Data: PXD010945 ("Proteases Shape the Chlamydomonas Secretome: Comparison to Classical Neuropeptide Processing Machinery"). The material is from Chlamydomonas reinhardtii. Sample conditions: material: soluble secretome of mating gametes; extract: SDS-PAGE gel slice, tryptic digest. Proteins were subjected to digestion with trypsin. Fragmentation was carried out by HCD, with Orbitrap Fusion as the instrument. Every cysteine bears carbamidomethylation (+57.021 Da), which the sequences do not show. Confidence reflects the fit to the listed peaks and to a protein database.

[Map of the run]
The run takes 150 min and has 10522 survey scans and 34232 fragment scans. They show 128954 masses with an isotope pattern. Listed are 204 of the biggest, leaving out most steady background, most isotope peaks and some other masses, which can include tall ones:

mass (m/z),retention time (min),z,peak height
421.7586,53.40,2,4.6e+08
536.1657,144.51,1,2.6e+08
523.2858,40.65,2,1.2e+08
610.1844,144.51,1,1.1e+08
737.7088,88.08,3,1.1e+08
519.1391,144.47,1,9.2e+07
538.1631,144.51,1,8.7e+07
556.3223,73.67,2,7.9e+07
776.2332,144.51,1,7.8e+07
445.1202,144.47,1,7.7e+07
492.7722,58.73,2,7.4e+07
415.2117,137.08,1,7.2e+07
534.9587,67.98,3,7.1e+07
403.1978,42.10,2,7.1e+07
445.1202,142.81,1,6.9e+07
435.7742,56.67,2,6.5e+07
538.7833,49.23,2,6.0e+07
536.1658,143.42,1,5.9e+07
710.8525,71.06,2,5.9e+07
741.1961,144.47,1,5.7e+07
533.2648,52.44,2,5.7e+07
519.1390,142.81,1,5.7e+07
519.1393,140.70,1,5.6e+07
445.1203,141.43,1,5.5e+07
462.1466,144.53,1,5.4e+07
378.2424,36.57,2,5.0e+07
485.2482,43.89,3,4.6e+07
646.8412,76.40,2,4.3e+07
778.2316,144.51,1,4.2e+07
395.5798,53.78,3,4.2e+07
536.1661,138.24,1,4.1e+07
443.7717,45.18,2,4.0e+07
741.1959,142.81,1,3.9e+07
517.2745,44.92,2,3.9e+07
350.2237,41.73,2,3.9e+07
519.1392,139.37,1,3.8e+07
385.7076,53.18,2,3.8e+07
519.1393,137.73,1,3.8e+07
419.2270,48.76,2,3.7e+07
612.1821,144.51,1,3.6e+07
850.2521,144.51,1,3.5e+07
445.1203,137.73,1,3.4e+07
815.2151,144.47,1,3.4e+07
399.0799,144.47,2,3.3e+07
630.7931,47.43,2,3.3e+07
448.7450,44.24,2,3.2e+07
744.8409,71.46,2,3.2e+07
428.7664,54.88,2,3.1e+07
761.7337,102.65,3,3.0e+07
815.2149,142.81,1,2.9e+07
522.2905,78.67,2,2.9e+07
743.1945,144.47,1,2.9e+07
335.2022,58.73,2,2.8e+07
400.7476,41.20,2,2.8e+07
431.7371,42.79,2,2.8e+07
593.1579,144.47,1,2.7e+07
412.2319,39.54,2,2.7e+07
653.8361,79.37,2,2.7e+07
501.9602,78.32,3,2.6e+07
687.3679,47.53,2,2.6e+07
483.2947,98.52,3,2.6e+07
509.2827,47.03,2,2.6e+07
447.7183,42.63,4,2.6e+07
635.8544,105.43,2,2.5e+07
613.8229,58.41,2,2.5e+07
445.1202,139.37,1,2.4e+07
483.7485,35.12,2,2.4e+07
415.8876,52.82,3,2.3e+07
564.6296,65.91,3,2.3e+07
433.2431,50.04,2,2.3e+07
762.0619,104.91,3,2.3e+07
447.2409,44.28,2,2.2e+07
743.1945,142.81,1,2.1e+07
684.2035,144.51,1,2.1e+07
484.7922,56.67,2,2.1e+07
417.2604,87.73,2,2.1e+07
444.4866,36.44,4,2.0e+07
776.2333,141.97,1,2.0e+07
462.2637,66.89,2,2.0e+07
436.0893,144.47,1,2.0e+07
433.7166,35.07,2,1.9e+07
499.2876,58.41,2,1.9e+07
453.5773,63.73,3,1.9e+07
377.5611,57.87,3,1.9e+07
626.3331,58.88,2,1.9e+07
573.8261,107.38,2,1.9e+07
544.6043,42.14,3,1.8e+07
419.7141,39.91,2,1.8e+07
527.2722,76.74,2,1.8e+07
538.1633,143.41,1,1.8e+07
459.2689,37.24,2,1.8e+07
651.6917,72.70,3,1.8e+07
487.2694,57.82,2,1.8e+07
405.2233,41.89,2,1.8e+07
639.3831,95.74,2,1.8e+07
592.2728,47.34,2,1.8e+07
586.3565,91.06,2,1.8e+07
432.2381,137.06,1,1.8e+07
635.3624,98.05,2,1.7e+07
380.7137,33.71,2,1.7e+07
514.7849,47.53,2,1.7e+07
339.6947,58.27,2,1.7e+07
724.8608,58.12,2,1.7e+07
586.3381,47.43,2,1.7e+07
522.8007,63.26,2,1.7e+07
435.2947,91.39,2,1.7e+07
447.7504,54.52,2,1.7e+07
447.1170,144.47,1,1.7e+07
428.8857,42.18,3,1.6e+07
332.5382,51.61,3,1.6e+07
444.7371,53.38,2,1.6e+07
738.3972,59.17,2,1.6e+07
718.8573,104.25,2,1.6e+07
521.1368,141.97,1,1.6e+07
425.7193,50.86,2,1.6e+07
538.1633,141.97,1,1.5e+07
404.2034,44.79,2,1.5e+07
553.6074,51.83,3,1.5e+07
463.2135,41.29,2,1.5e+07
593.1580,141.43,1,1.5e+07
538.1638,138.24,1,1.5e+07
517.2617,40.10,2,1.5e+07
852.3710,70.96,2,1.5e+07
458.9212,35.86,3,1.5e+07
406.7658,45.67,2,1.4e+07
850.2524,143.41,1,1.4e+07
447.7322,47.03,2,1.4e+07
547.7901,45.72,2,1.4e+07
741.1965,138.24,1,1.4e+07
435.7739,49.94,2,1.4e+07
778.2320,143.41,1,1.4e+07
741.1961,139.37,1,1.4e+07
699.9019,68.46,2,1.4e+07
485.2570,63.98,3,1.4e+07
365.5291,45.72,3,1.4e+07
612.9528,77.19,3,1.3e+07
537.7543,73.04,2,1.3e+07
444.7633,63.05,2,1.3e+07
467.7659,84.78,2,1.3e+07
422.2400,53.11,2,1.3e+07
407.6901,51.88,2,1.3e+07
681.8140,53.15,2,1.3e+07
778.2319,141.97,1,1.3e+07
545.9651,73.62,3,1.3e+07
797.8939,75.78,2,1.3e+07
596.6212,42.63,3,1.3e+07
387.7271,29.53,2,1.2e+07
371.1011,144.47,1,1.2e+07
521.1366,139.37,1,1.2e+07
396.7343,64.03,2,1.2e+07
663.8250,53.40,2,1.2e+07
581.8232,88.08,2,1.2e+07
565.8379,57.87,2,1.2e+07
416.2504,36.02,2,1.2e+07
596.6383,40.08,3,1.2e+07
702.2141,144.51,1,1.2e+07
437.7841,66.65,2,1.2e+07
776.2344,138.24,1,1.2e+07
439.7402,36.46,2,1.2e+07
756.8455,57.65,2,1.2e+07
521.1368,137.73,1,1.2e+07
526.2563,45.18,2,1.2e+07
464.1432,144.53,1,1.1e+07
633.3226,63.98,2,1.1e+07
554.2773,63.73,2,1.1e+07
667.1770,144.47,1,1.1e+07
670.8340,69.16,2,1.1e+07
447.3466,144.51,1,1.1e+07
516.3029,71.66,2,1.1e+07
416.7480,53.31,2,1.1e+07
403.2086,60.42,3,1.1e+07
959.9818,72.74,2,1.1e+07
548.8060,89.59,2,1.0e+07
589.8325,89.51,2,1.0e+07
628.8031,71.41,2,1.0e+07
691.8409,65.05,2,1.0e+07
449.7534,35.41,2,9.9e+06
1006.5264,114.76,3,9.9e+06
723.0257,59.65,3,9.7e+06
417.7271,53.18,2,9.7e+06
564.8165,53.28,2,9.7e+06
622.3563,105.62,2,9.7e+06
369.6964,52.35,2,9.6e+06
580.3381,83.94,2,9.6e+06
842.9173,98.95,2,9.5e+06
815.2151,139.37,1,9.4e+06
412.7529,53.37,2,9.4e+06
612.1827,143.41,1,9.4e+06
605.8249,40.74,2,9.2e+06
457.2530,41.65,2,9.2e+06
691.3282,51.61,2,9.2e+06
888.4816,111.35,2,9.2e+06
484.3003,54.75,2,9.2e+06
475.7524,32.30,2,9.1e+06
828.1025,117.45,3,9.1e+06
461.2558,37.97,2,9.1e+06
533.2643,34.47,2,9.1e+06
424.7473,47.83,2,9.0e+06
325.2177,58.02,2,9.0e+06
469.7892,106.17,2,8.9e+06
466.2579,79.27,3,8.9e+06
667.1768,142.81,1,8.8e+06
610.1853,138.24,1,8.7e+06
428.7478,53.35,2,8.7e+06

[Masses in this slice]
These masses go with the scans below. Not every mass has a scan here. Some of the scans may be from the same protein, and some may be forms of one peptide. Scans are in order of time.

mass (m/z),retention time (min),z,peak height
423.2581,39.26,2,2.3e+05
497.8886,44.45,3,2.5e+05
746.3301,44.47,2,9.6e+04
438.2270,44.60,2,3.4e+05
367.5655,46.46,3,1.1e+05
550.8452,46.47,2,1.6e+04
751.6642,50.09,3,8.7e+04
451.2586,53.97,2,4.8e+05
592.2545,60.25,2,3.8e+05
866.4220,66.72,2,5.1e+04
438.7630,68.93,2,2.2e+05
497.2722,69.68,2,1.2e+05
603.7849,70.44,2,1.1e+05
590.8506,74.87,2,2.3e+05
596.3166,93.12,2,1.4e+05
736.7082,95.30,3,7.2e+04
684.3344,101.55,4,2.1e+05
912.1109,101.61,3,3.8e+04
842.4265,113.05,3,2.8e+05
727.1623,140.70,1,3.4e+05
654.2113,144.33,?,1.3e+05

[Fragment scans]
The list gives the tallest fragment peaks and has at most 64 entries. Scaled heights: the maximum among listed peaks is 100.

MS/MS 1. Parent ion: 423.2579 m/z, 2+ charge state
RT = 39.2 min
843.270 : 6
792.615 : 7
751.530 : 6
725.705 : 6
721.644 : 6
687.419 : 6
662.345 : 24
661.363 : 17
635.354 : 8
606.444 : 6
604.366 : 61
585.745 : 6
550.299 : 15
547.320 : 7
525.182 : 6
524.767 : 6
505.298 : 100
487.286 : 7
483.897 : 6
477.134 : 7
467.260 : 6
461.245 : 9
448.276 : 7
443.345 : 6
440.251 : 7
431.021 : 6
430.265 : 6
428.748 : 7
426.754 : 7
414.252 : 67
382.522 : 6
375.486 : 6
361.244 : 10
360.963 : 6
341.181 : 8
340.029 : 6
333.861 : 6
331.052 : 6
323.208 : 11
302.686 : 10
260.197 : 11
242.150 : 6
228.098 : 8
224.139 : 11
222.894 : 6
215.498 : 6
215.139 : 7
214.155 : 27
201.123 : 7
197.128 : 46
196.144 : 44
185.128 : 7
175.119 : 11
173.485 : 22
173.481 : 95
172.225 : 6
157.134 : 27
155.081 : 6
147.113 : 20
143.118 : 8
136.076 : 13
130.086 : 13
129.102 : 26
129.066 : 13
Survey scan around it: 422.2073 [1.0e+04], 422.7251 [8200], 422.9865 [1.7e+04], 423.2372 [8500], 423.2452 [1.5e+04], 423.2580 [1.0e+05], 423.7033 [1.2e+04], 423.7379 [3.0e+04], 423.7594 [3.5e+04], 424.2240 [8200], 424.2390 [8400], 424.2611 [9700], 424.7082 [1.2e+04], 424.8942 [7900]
Fragment matches: 147.11 [y1], 260.20 [y2], 361.24 [y3], 448.28 [y4], 505.30 [y5], 604.37 [y6], 302.69 [y6^2], 242.15 [b2], 129.10 [y1-H2O], 130.09 [y1-NH3], 430.27 [y4-H2O], 487.29 [y5-H2O], 224.14 [b2-H2O], 323.21 [b3-H2O], 467.26 [b5-H2O], 214.16 [a2], 414.25 [precursor-H2O^2]
Candidate: QIVGSTLK
Posterior probability: 0.99

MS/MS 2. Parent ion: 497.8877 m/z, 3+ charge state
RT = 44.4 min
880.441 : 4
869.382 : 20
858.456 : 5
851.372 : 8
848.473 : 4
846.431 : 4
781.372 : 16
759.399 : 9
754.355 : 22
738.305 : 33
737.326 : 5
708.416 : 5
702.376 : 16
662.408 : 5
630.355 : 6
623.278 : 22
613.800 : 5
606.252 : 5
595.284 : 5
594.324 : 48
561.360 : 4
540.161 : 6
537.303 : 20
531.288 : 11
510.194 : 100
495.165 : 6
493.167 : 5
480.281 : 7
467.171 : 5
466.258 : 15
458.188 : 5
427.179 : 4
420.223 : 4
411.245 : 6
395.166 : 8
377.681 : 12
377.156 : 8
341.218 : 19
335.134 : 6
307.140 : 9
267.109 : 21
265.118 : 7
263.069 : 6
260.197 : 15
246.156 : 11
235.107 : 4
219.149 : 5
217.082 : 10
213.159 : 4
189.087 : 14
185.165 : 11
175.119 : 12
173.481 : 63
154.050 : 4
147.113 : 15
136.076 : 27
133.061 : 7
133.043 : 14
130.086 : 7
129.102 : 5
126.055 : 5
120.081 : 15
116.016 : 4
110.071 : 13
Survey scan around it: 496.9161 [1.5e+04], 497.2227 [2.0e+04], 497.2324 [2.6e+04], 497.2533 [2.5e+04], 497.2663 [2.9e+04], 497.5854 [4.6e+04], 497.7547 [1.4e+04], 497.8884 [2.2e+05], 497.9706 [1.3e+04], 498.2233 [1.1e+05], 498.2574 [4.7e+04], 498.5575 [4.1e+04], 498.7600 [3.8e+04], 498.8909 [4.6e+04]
Fragment matches: 147.11 [y1], 260.20 [y2], 480.28 [y4], 537.30 [y5], 594.32 [y6], 754.36 [y7], 377.68 [y7^2], 869.38 [y8], 267.11 [b2], 395.17 [b3], 510.19 [b4], 623.28 [b5], 738.31 [b6], 129.10 [y1-H2O], 130.09 [y1-NH3], 737.33 [y7-NH3], 851.37 [y8-H2O], 377.16 [b3-H2O], 493.17 [b4-NH3], 606.25 [b5-NH3], 595.28 [a5], 335.13 [int(GGGY)], 110.07 [immonium H], 133.04 [immonium C(cam)], 136.08 [immonium Y]
Candidate: HEQDLDCGGGYIK
Posterior probability: 0.99

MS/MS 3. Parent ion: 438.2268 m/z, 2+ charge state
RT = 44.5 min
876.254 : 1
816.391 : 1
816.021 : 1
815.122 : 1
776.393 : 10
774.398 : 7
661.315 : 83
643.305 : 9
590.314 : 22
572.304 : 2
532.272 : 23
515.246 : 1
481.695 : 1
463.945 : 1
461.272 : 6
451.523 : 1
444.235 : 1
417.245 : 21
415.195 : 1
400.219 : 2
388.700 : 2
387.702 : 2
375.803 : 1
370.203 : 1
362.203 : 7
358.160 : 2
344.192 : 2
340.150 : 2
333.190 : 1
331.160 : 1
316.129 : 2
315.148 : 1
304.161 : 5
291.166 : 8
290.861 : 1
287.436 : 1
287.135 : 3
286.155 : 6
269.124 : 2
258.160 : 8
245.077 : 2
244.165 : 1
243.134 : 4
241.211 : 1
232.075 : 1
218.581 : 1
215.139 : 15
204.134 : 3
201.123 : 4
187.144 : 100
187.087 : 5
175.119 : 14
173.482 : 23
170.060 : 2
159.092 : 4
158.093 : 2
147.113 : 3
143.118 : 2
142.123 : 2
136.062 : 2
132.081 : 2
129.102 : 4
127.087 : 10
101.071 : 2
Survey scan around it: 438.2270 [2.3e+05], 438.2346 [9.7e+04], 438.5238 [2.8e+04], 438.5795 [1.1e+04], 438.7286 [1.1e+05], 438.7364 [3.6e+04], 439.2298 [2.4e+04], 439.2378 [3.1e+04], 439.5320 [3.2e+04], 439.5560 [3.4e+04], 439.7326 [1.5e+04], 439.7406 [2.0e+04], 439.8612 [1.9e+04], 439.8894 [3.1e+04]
Fragment matches: 175.12 [y1], 304.16 [y2], 417.25 [y3], 532.27 [y4], 661.32 [y5], 331.16 [y5^2], 774.40 [y6], 387.70 [y6^2], 215.14 [b2], 158.09 [y1-NH3], 287.14 [y2-NH3], 400.22 [y3-NH3], 515.25 [y4-NH3], 643.31 [y5-H2O], 187.14 [a2], 243.13 [int(LE)], 245.08 [int(ED)], 340.15 [int(LED-H2O)], 358.16 [int(LED)]
Candidate: TLEDLER
Posterior probability: 0.99

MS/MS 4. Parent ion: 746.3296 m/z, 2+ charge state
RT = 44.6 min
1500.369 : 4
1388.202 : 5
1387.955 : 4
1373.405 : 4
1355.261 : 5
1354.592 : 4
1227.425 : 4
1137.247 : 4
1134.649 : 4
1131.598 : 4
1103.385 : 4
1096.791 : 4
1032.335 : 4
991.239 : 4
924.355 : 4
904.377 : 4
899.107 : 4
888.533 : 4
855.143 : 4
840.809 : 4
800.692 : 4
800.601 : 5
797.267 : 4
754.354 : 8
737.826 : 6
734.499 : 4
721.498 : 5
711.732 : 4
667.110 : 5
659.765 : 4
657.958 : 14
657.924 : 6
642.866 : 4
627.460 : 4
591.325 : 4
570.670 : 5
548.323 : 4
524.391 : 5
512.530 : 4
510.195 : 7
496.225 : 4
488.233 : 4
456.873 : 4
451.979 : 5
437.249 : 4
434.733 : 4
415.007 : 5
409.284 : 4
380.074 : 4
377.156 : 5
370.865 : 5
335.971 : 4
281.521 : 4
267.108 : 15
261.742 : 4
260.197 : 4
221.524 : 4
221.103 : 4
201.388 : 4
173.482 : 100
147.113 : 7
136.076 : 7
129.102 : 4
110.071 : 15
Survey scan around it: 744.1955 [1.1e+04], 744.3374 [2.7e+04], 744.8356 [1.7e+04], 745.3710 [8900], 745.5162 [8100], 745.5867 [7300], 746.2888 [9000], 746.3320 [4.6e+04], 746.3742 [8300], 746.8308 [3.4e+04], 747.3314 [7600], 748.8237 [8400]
The same neutral mass as scan 2, at another charge and at about the same time. The peaks in common include that scan's b2, b4, y1, y2 and y7.
Fragment matches: 147.11 [y1], 260.20 [y2], 754.35 [y7], 1354.59 [y12], 267.11 [b2], 510.20 [b4], 129.10 [y1-H2O], 377.16 [b3-H2O], 110.07 [immonium H], 136.08 [immonium Y]
Candidate: HEQDLDCGGGYIK
Posterior probability: 0.99

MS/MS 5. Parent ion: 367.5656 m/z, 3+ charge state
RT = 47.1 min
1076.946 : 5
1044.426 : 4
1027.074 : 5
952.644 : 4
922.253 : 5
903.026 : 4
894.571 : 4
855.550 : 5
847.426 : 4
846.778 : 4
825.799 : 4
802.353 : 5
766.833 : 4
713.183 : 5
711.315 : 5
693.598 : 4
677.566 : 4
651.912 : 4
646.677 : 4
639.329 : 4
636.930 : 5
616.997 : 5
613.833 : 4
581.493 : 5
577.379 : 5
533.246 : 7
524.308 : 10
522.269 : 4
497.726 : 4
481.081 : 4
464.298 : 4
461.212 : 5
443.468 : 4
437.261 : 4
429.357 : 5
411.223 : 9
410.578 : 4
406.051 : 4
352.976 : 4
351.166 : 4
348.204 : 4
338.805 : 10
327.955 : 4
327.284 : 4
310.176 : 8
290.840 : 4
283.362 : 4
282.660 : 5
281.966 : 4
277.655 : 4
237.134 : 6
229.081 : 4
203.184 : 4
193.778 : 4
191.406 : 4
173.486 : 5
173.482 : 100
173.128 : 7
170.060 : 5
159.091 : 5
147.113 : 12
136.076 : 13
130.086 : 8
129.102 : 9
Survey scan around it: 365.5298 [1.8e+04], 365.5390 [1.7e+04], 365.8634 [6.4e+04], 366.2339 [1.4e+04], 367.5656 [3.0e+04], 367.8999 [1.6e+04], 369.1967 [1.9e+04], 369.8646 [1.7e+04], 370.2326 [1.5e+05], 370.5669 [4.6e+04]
Fragment matches: 147.11 [y1], 310.18 [y2], 411.22 [y3], 524.31 [y4], 437.26 [y7^2], 464.30 [b4], 577.38 [b5], 129.10 [y1-H2O], 130.09 [y1-NH3], 348.20 [b3-NH3], 136.08 [immonium Y]
Candidate: KVHVILTYK
Posterior probability: 0.99

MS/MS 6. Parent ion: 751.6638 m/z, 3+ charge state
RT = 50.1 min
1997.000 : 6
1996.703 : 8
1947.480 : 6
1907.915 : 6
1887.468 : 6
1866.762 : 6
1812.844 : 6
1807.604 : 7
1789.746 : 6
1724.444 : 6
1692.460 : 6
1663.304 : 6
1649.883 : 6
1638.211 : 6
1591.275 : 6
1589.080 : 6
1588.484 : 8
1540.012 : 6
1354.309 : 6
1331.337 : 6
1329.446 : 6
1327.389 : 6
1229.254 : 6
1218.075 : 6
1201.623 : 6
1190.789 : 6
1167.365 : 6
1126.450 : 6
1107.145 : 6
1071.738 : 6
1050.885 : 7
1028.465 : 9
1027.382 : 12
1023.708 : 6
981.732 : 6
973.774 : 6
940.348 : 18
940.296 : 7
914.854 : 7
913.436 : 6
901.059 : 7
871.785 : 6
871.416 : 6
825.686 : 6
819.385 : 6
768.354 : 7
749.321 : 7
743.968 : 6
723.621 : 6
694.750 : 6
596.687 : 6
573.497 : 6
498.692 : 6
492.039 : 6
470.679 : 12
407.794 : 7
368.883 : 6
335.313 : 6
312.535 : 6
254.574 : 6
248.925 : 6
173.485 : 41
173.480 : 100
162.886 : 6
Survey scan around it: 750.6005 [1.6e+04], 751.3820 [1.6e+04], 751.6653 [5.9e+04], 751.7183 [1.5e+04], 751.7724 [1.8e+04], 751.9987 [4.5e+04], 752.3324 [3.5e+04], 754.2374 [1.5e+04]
Fragment matches: 940.35 [y8], 470.68 [y8^2], 1027.38 [y9], 1126.45 [y10], 913.44 [b10], 1028.47 [b11], 768.35 [b8-NH3]
Candidate: QAVSQAEAGADVVSPSDM[+15.9949]M[+15.9949]DGR
Posterior probability: 0.60
Next best: none of these [0.40]

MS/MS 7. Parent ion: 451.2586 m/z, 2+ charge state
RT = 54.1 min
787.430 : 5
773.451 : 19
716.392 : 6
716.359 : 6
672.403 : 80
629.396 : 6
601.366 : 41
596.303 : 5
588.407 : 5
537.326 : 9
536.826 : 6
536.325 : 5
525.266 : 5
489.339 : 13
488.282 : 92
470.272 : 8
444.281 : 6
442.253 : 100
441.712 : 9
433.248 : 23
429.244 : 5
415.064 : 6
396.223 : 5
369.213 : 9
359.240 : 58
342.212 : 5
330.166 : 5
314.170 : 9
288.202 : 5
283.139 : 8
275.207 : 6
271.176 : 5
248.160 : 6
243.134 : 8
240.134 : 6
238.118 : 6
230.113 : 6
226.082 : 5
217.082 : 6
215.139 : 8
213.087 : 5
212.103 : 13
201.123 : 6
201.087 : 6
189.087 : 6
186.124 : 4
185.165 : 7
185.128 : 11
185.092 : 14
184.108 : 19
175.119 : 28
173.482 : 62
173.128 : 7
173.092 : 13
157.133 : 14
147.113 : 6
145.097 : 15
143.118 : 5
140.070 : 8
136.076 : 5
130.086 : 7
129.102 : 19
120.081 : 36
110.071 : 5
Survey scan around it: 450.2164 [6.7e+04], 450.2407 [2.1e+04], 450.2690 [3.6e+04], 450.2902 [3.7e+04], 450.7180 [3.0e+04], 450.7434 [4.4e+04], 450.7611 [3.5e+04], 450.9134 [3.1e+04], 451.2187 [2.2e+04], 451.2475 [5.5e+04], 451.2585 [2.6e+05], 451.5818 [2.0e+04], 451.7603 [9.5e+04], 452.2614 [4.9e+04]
Fragment matches: 175.12 [y1], 288.20 [y2], 359.24 [y3], 488.28 [y4], 601.37 [y5], 672.40 [y6], 773.45 [y7], 230.11 [b2], 271.18 [y2-NH3], 342.21 [y3-NH3], 470.27 [y4-H2O], 212.10 [b2-H2O], 213.09 [b2-NH3], 283.14 [b3-H2O], 396.22 [b4-H2O], 525.27 [b5-H2O], 596.30 [b6-H2O], 442.25 [precursor-H2O^2], 145.10 [int(TA-CO)], 157.13 [int(AL-CO)], 173.09 [int(TA)], 185.13 [int(AL)], 201.09 [int(EA)], 215.14 [int(LE-CO)], 243.13 [int(LE)], 314.17 [int(ALE)]
Candidate: QTALEALR
Posterior probability: 0.99

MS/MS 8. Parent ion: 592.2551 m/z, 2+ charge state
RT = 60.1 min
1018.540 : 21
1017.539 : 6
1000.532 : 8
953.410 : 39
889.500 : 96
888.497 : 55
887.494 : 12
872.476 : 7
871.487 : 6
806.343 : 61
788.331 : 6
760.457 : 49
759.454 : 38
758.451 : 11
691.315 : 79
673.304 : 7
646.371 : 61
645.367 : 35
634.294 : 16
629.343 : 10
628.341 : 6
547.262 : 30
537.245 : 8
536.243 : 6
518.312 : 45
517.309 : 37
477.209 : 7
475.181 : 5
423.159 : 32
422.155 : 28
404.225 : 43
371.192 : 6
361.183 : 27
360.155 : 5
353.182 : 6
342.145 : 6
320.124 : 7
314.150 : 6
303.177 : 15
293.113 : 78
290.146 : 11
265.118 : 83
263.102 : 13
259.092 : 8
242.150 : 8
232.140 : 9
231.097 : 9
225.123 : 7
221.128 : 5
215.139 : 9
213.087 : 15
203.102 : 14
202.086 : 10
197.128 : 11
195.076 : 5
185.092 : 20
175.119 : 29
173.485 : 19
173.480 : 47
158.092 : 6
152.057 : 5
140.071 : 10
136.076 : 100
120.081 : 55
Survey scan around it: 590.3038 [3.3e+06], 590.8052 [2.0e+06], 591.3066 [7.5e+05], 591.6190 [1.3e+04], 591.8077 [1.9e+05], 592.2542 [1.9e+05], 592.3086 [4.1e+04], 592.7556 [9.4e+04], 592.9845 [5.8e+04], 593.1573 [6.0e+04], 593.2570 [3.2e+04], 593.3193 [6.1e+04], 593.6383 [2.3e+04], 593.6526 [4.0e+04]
Fragment matches: 175.12 [y1], 290.15 [y2], 361.18 [y3], 547.26 [y4], 634.29 [y5], 691.32 [y6], 806.34 [y7], 953.41 [y8], 477.21 [y8^2], 231.10 [b2], 158.09 [y1-NH3], 673.30 [y6-H2O], 788.33 [y7-H2O], 213.09 [b2-H2O], 360.16 [b3-H2O], 475.18 [b4-H2O], 203.10 [a2], 320.12 [int(FDG)], 120.08 [immonium F]
Candidate: ETFDGSWADR
Posterior probability: 0.99

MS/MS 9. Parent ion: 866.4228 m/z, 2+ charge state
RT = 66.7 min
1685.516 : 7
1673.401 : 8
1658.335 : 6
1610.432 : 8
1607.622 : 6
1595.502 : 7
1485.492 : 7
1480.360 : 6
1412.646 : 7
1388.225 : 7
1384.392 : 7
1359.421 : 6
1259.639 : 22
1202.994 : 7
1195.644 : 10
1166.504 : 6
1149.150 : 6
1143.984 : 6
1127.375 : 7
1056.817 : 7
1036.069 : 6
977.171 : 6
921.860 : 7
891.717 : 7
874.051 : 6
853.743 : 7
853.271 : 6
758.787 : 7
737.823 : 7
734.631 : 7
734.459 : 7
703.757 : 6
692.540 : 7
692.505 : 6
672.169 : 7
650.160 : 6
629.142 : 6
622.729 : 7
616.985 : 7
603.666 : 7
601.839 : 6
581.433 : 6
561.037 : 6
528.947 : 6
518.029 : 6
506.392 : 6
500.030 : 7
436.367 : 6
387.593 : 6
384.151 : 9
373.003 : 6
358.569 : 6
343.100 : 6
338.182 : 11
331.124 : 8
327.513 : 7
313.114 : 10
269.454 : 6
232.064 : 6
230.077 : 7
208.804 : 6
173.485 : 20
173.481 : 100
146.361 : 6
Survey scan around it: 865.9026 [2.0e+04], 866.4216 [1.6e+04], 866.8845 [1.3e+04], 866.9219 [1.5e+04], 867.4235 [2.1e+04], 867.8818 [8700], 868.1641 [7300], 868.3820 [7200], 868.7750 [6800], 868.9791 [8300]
Fragment matches: 1259.64 [y11], 230.08 [b2], 331.12 [b3], 1195.64 [y11-CH4SO], 313.11 [b3-H2O], 384.15 [b4-H2O]
Candidate: NDTAAPVDGLM[+15.9949]IQTNR
Posterior probability: 0.60
Next best: none of these [0.40]

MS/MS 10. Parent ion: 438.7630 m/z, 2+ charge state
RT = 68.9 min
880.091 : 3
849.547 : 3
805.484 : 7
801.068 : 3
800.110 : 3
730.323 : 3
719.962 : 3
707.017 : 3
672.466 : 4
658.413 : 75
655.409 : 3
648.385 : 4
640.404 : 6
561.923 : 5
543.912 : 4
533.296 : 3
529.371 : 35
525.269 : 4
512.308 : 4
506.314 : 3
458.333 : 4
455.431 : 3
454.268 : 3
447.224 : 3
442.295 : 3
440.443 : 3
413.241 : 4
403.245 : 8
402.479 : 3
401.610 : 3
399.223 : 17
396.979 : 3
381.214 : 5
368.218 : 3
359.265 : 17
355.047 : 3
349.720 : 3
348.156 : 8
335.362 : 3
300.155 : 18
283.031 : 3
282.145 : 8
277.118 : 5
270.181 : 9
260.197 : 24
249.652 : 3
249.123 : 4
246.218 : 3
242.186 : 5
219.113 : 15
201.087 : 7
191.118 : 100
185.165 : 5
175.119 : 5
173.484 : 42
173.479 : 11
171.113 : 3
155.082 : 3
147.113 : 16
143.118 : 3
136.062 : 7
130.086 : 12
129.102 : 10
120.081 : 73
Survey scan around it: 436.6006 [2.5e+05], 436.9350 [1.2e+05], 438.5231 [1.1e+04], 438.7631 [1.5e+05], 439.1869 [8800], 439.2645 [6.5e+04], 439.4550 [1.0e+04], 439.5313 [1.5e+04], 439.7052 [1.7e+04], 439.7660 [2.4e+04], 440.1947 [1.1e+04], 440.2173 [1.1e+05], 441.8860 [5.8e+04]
Fragment matches: 147.11 [y1], 260.20 [y2], 359.27 [y3], 458.33 [y4], 529.37 [y5], 658.41 [y6], 805.48 [y7], 403.25 [y7^2], 219.11 [b2], 348.16 [b3], 129.10 [y1-H2O], 130.09 [y1-NH3], 242.19 [y2-H2O], 640.40 [y6-H2O], 191.12 [a2], 143.12 [int(AV-CO)], 171.11 [int(AV)], 201.09 [int(EA)], 249.12 [int(FE-CO)], 270.18 [int(AVV)], 277.12 [int(FE)], 282.15 [int(EAV-H2O)], 300.16 [int(EAV)], 399.22 [int(EAVV)], 447.22 [int(FEAV)], 120.08 [immonium F]
Candidate: AFEAVVLK
Posterior probability: 0.99

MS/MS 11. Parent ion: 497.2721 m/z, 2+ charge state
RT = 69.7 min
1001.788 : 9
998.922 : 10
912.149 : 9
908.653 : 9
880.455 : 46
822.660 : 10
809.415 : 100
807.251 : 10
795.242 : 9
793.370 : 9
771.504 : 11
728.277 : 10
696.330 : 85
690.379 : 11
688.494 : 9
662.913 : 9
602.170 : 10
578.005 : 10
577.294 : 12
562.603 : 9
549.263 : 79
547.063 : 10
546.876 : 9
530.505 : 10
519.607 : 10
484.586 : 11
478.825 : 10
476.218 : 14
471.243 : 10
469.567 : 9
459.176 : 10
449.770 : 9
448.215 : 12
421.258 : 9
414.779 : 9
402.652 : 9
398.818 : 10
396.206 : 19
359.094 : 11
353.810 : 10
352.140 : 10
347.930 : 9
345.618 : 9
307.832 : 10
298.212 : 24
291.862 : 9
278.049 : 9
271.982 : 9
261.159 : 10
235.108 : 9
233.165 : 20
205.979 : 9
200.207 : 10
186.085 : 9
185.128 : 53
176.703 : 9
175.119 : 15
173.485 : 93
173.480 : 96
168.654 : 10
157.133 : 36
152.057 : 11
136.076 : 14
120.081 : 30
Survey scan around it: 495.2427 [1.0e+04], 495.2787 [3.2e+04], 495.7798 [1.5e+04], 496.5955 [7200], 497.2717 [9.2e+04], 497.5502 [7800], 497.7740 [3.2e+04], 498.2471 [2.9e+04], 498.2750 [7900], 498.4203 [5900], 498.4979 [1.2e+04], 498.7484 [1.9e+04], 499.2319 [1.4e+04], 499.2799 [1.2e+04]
Fragment matches: 175.12 [y1], 448.22 [y4], 549.26 [y5], 696.33 [y6], 809.42 [y7], 880.46 [y8], 185.13 [b2], 298.21 [b3], 396.21 [y7-H2O^2], 157.13 [a2], 233.17 [int(LF-CO)], 261.16 [int(LF)], 120.08 [immonium F]
Candidate: IALFTESGR
Posterior probability: 0.99

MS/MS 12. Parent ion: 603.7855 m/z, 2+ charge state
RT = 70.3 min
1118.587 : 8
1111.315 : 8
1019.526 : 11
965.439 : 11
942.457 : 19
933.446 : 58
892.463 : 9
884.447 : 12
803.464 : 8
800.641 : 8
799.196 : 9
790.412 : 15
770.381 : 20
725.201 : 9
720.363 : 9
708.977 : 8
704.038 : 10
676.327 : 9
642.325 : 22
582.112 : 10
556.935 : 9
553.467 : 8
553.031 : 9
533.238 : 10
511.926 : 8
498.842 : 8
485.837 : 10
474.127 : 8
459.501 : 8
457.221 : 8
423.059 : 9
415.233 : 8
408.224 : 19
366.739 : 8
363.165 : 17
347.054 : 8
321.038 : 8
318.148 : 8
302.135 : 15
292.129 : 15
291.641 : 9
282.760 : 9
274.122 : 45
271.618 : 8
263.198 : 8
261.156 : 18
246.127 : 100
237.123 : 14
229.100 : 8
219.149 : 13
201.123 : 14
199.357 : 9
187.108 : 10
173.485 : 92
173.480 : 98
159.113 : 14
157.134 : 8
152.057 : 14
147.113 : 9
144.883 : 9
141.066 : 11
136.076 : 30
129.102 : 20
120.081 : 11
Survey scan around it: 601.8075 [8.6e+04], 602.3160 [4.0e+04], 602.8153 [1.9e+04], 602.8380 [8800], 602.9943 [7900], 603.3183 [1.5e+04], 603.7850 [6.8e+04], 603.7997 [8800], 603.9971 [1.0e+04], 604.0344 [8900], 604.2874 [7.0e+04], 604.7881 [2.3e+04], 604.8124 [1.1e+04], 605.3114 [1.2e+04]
Fragment matches: 147.11 [y1], 261.16 [y2], 408.22 [y3], 642.33 [y5], 770.38 [y6], 933.45 [y7], 274.12 [b2], 129.10 [y1-H2O], 246.13 [a2], 363.17 [int(YQA)], 120.08 [immonium F], 136.08 [immonium Y]
Candidate: CLYQAYFNK
Posterior probability: 0.99

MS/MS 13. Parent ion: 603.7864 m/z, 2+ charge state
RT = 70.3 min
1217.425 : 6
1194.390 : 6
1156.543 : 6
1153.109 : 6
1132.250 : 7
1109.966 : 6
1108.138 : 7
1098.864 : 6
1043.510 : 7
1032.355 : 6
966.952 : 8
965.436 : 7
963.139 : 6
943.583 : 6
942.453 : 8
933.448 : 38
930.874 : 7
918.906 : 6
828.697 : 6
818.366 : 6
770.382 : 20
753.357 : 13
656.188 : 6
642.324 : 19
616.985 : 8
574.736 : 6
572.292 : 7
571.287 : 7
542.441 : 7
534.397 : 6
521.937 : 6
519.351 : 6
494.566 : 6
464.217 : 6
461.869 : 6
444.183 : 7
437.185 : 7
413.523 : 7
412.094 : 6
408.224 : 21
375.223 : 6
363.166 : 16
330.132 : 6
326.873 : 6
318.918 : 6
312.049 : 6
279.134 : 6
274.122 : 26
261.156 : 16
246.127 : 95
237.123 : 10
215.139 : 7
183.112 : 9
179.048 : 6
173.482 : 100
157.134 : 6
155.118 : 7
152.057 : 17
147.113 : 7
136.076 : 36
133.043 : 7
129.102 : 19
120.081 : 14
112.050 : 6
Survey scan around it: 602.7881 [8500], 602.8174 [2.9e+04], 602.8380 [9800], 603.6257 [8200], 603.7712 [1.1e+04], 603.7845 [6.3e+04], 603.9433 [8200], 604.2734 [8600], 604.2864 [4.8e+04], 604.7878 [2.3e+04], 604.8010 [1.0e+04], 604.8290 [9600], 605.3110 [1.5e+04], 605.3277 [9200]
Same precursor as scan 12 and at about the same time. Recurring here: scan 12's b2, y1, y2, y3, y5, y6 and y7.
Fragment matches: 147.11 [y1], 261.16 [y2], 408.22 [y3], 571.29 [y4], 642.32 [y5], 770.38 [y6], 933.45 [y7], 274.12 [b2], 437.19 [b3], 129.10 [y1-H2O], 753.36 [y6-NH3], 133.04 [a1], 246.13 [a2], 363.17 [int(YQA)], 120.08 [immonium F], 136.08 [immonium Y]
Candidate: CLYQAYFNK
Posterior probability: 0.99

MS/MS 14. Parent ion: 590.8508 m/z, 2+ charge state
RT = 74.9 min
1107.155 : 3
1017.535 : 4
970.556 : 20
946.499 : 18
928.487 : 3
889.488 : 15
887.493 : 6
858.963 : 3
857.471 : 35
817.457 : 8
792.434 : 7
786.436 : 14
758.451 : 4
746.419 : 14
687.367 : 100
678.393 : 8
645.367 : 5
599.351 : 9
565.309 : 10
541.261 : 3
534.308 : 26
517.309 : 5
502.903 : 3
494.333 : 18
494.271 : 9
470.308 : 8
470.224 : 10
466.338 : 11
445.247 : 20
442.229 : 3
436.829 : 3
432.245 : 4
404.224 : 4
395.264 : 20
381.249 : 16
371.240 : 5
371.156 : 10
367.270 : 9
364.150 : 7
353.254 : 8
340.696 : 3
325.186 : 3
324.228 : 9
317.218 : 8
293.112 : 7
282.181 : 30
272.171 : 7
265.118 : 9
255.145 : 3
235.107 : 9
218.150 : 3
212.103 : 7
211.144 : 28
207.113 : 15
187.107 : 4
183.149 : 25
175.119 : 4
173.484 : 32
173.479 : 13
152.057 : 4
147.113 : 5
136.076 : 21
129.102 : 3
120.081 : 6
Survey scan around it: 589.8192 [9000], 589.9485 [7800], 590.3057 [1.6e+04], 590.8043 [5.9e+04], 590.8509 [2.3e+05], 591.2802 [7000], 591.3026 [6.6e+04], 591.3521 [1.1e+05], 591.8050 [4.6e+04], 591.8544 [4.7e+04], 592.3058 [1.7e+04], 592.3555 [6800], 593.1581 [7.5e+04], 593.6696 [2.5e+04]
Fragment matches: 147.11 [y1], 218.15 [y2], 317.22 [y3], 432.25 [y4], 687.37 [y7], 786.44 [y8], 857.47 [y9], 970.56 [y10], 534.31 [y11^2], 211.14 [b2], 324.23 [b3], 395.26 [b4], 494.33 [b5], 129.10 [y1-H2O], 183.15 [a2], 367.27 [a4], 466.34 [a5], 282.18 [int(PLA)], 371.16 [int(PSAD)], 381.25 [int(PLAV)], 470.22 [int(PSADV)], 541.26 [int(PSADVA)]
Candidate: LPLAVPSADVAK
Posterior probability: 0.99
Probably co-isolated: YAEAFEVVPR (2+, m/z 590.80): 175.12 [y1], 235.11 [b2], 272.17 [y2], 364.15 [b3], 371.24 [y3], 470.31 [y4], 599.35 [y5], 746.42 [y6], 817.46 [y7], 946.50 [y8], 1017.54 [y9]

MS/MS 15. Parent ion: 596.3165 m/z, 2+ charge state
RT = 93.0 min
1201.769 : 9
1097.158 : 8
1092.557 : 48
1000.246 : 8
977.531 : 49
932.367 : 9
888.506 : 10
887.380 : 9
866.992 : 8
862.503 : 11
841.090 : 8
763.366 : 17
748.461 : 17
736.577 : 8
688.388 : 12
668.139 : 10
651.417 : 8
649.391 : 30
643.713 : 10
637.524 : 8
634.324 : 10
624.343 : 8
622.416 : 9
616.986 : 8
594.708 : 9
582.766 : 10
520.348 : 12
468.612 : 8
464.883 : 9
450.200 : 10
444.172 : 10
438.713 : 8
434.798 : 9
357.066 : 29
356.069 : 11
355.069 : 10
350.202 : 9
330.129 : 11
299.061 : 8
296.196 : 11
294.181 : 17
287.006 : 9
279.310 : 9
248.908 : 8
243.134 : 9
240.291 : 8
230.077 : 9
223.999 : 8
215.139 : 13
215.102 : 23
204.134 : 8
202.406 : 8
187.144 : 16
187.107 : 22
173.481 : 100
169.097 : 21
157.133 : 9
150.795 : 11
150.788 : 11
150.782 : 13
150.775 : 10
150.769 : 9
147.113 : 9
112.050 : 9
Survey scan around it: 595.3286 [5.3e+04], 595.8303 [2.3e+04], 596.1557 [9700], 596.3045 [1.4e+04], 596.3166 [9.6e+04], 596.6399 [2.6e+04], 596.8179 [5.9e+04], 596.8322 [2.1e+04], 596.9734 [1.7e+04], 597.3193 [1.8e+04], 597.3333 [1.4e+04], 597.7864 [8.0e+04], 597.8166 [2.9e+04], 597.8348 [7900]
Fragment matches: 147.11 [y1], 294.18 [y2], 520.35 [y4], 649.39 [y5], 748.46 [y6], 862.50 [y7], 977.53 [y8], 1092.56 [y9], 215.10 [b2], 330.13 [b3], 444.17 [b4], 187.11 [a2]
Candidate: VDDNVELLFK
Posterior probability: 0.99

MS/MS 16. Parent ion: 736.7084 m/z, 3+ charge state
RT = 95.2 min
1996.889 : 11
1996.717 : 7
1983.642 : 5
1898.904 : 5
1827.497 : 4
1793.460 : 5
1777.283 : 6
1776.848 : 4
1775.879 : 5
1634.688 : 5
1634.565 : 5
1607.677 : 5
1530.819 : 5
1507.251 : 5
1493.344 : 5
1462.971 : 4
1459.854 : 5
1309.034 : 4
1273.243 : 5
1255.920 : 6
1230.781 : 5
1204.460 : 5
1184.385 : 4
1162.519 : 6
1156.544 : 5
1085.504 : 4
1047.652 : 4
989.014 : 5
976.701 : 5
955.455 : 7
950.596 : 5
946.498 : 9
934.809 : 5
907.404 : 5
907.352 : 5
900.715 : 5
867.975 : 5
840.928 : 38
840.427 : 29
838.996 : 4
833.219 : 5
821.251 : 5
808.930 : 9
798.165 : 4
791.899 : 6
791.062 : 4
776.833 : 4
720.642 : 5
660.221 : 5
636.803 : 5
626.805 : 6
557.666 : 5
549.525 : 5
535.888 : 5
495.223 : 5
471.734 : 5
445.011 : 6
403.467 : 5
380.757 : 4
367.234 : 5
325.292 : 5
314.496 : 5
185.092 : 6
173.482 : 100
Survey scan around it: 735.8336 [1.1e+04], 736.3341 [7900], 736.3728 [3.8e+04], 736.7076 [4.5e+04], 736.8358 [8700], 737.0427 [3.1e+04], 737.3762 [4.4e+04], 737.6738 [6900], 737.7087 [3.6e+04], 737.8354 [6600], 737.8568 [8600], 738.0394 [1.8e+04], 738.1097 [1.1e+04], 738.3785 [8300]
Fragment matches: 791.90 [y14^2], 840.43 [y15^2], 989.01 [y18^2], 1775.88 [y16-NH3], 840.93 [y15^2 13C]
Candidate: ETSPLPVAVYHVSGEYAM[+15.9949]LK isolated at M+1
Posterior probability: 0.60
Next best: none of these [0.40]

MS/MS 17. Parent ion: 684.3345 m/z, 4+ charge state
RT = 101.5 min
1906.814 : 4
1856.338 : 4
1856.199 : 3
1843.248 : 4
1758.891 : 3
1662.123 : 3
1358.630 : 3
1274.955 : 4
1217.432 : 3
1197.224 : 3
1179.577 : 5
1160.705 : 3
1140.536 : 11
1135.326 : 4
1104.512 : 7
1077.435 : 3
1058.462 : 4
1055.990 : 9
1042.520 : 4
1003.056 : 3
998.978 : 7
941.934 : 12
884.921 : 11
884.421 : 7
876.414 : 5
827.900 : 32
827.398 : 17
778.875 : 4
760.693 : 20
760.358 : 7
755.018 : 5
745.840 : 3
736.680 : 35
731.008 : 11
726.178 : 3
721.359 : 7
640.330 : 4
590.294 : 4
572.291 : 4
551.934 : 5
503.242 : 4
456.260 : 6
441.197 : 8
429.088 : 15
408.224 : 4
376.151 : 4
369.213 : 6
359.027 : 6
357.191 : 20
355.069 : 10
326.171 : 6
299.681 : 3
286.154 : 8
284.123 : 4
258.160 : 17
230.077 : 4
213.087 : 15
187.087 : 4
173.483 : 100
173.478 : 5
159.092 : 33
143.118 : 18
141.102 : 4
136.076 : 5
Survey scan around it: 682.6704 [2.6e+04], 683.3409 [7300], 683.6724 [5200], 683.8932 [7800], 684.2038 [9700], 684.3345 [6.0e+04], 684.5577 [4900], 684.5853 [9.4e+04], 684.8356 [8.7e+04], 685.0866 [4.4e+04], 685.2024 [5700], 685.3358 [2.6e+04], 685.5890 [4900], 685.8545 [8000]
Fragment matches: 408.22 [y3], 1042.52 [y8], 1179.58 [y9], 590.29 [y9^2], 721.36 [y11^2], 778.88 [y12^2], 827.40 [y13^2], 551.93 [y13^3], 884.42 [y14^2], 941.93 [y15^2], 1055.99 [y17^2], 1104.51 [y18^2], 736.68 [y18^3], 760.36 [y19^3], 357.19 [b3], 456.26 [b4], 143.12 [a2], 284.12 [int(APD)], 326.17 [int(PDI)], 376.15 [int(PDY)], 441.20 [int(PDID)], 136.08 [immonium Y], 159.09 [immonium W], 827.90 [y13^2 13C], 884.92 [y14^2 13C]
Candidate: GIWVAPDIDNPDYVHDDKLYNFK
Posterior probability: 0.99

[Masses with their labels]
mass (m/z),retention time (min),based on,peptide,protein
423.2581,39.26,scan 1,QIVGSTLK,"1-(5-phosphoribosyl)-5-[(5-phosphoribosylamino)methylideneamino] imidazole-4-carboxamide isomerase HISN3, chloroplastic (A8JDM6)"
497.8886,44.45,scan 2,HEQDLDCGGGYIK,Calreticulin (Q9STD3)
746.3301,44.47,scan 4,HEQDLDCGGGYIK,Calreticulin (Q9STD3)
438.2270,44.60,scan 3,TLEDLER,"1-(5-phosphoribosyl)-5-[(5-phosphoribosylamino)methylideneamino] imidazole-4-carboxamide isomerase HISN3, chloroplastic (A8JDM6)"
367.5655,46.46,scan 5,KVHVILTYK,Calreticulin (Q9STD3)
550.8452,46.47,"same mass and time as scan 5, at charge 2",KVHVILTYK,Calreticulin (Q9STD3)
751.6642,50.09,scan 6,QAVSQAEAGADVVSPSDM[+15.9949]M[+15.9949]DGR (uncertain),"HEMB, if the peptide is right"
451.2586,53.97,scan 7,QTALEALR,"1-(5-phosphoribosyl)-5-[(5-phosphoribosylamino)methylideneamino] imidazole-4-carboxamide isomerase HISN3, chloroplastic (A8JDM6)"
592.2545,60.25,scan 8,ETFDGSWADR,Calreticulin (Q9STD3)
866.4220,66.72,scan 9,NDTAAPVDGLM[+15.9949]IQTNR (uncertain),"Beta-adaptin appendage C-terminal subdomain domain-containing protein (A0A2K3D8H2), if the peptide is right"
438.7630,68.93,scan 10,AFEAVVLK,RanBD1 domain-containing protein (A0A2K3E7Z1)
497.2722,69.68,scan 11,IALFTESGR,RanBD1 domain-containing protein (A0A2K3E7Z1)
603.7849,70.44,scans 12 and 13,CLYQAYFNK,RanBD1 domain-containing protein (A0A2K3E7Z1)
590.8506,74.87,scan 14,LPLAVPSADVAK,Beta-adaptin appendage C-terminal subdomain domain-containing protein (A0A2K3D8H2)
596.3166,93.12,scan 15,VDDNVELLFK,RanBD1 domain-containing protein (A0A2K3E7Z1)
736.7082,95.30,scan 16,ETSPLPVAVYHVSGEYAM[+15.9949]LK isolated at M+1 (uncertain),"HEMB, if the peptide is right"
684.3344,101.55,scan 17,GIWVAPDIDNPDYVHDDKLYNFK,Calreticulin (Q9STD3)
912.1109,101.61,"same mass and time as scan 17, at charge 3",GIWVAPDIDNPDYVHDDKLYNFK,Calreticulin (Q9STD3)
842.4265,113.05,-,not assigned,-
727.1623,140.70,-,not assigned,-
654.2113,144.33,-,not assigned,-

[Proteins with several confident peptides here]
- Scans 1, 3 and 7: 3 peptides of 1-(5-phosphoribosyl)-5-[(5-phosphoribosylamino)methylideneamino] imidazole-4-carboxamide isomerase HISN3, chloroplastic (CHLRE_12g495300v5, A8JDM6). These scans cover residues 48-55, 106-113 and 251-257 of its 305 residues.
- Scans 2, 4, 5, 8 and 17: 4 peptides of Calreticulin (Q9STD3). These scans cover residues 24-33, 100-112, 146-154 and 291-313 of its 420 residues.
- Scans 10, 11, 12, 13 and 15: 4 peptides of RanBD1 domain-containing protein (CHLRE_01g049550v5, A0A2K3E7Z1). These scans cover residues 448-457, 498-515 and 558-565 of its 572 residues.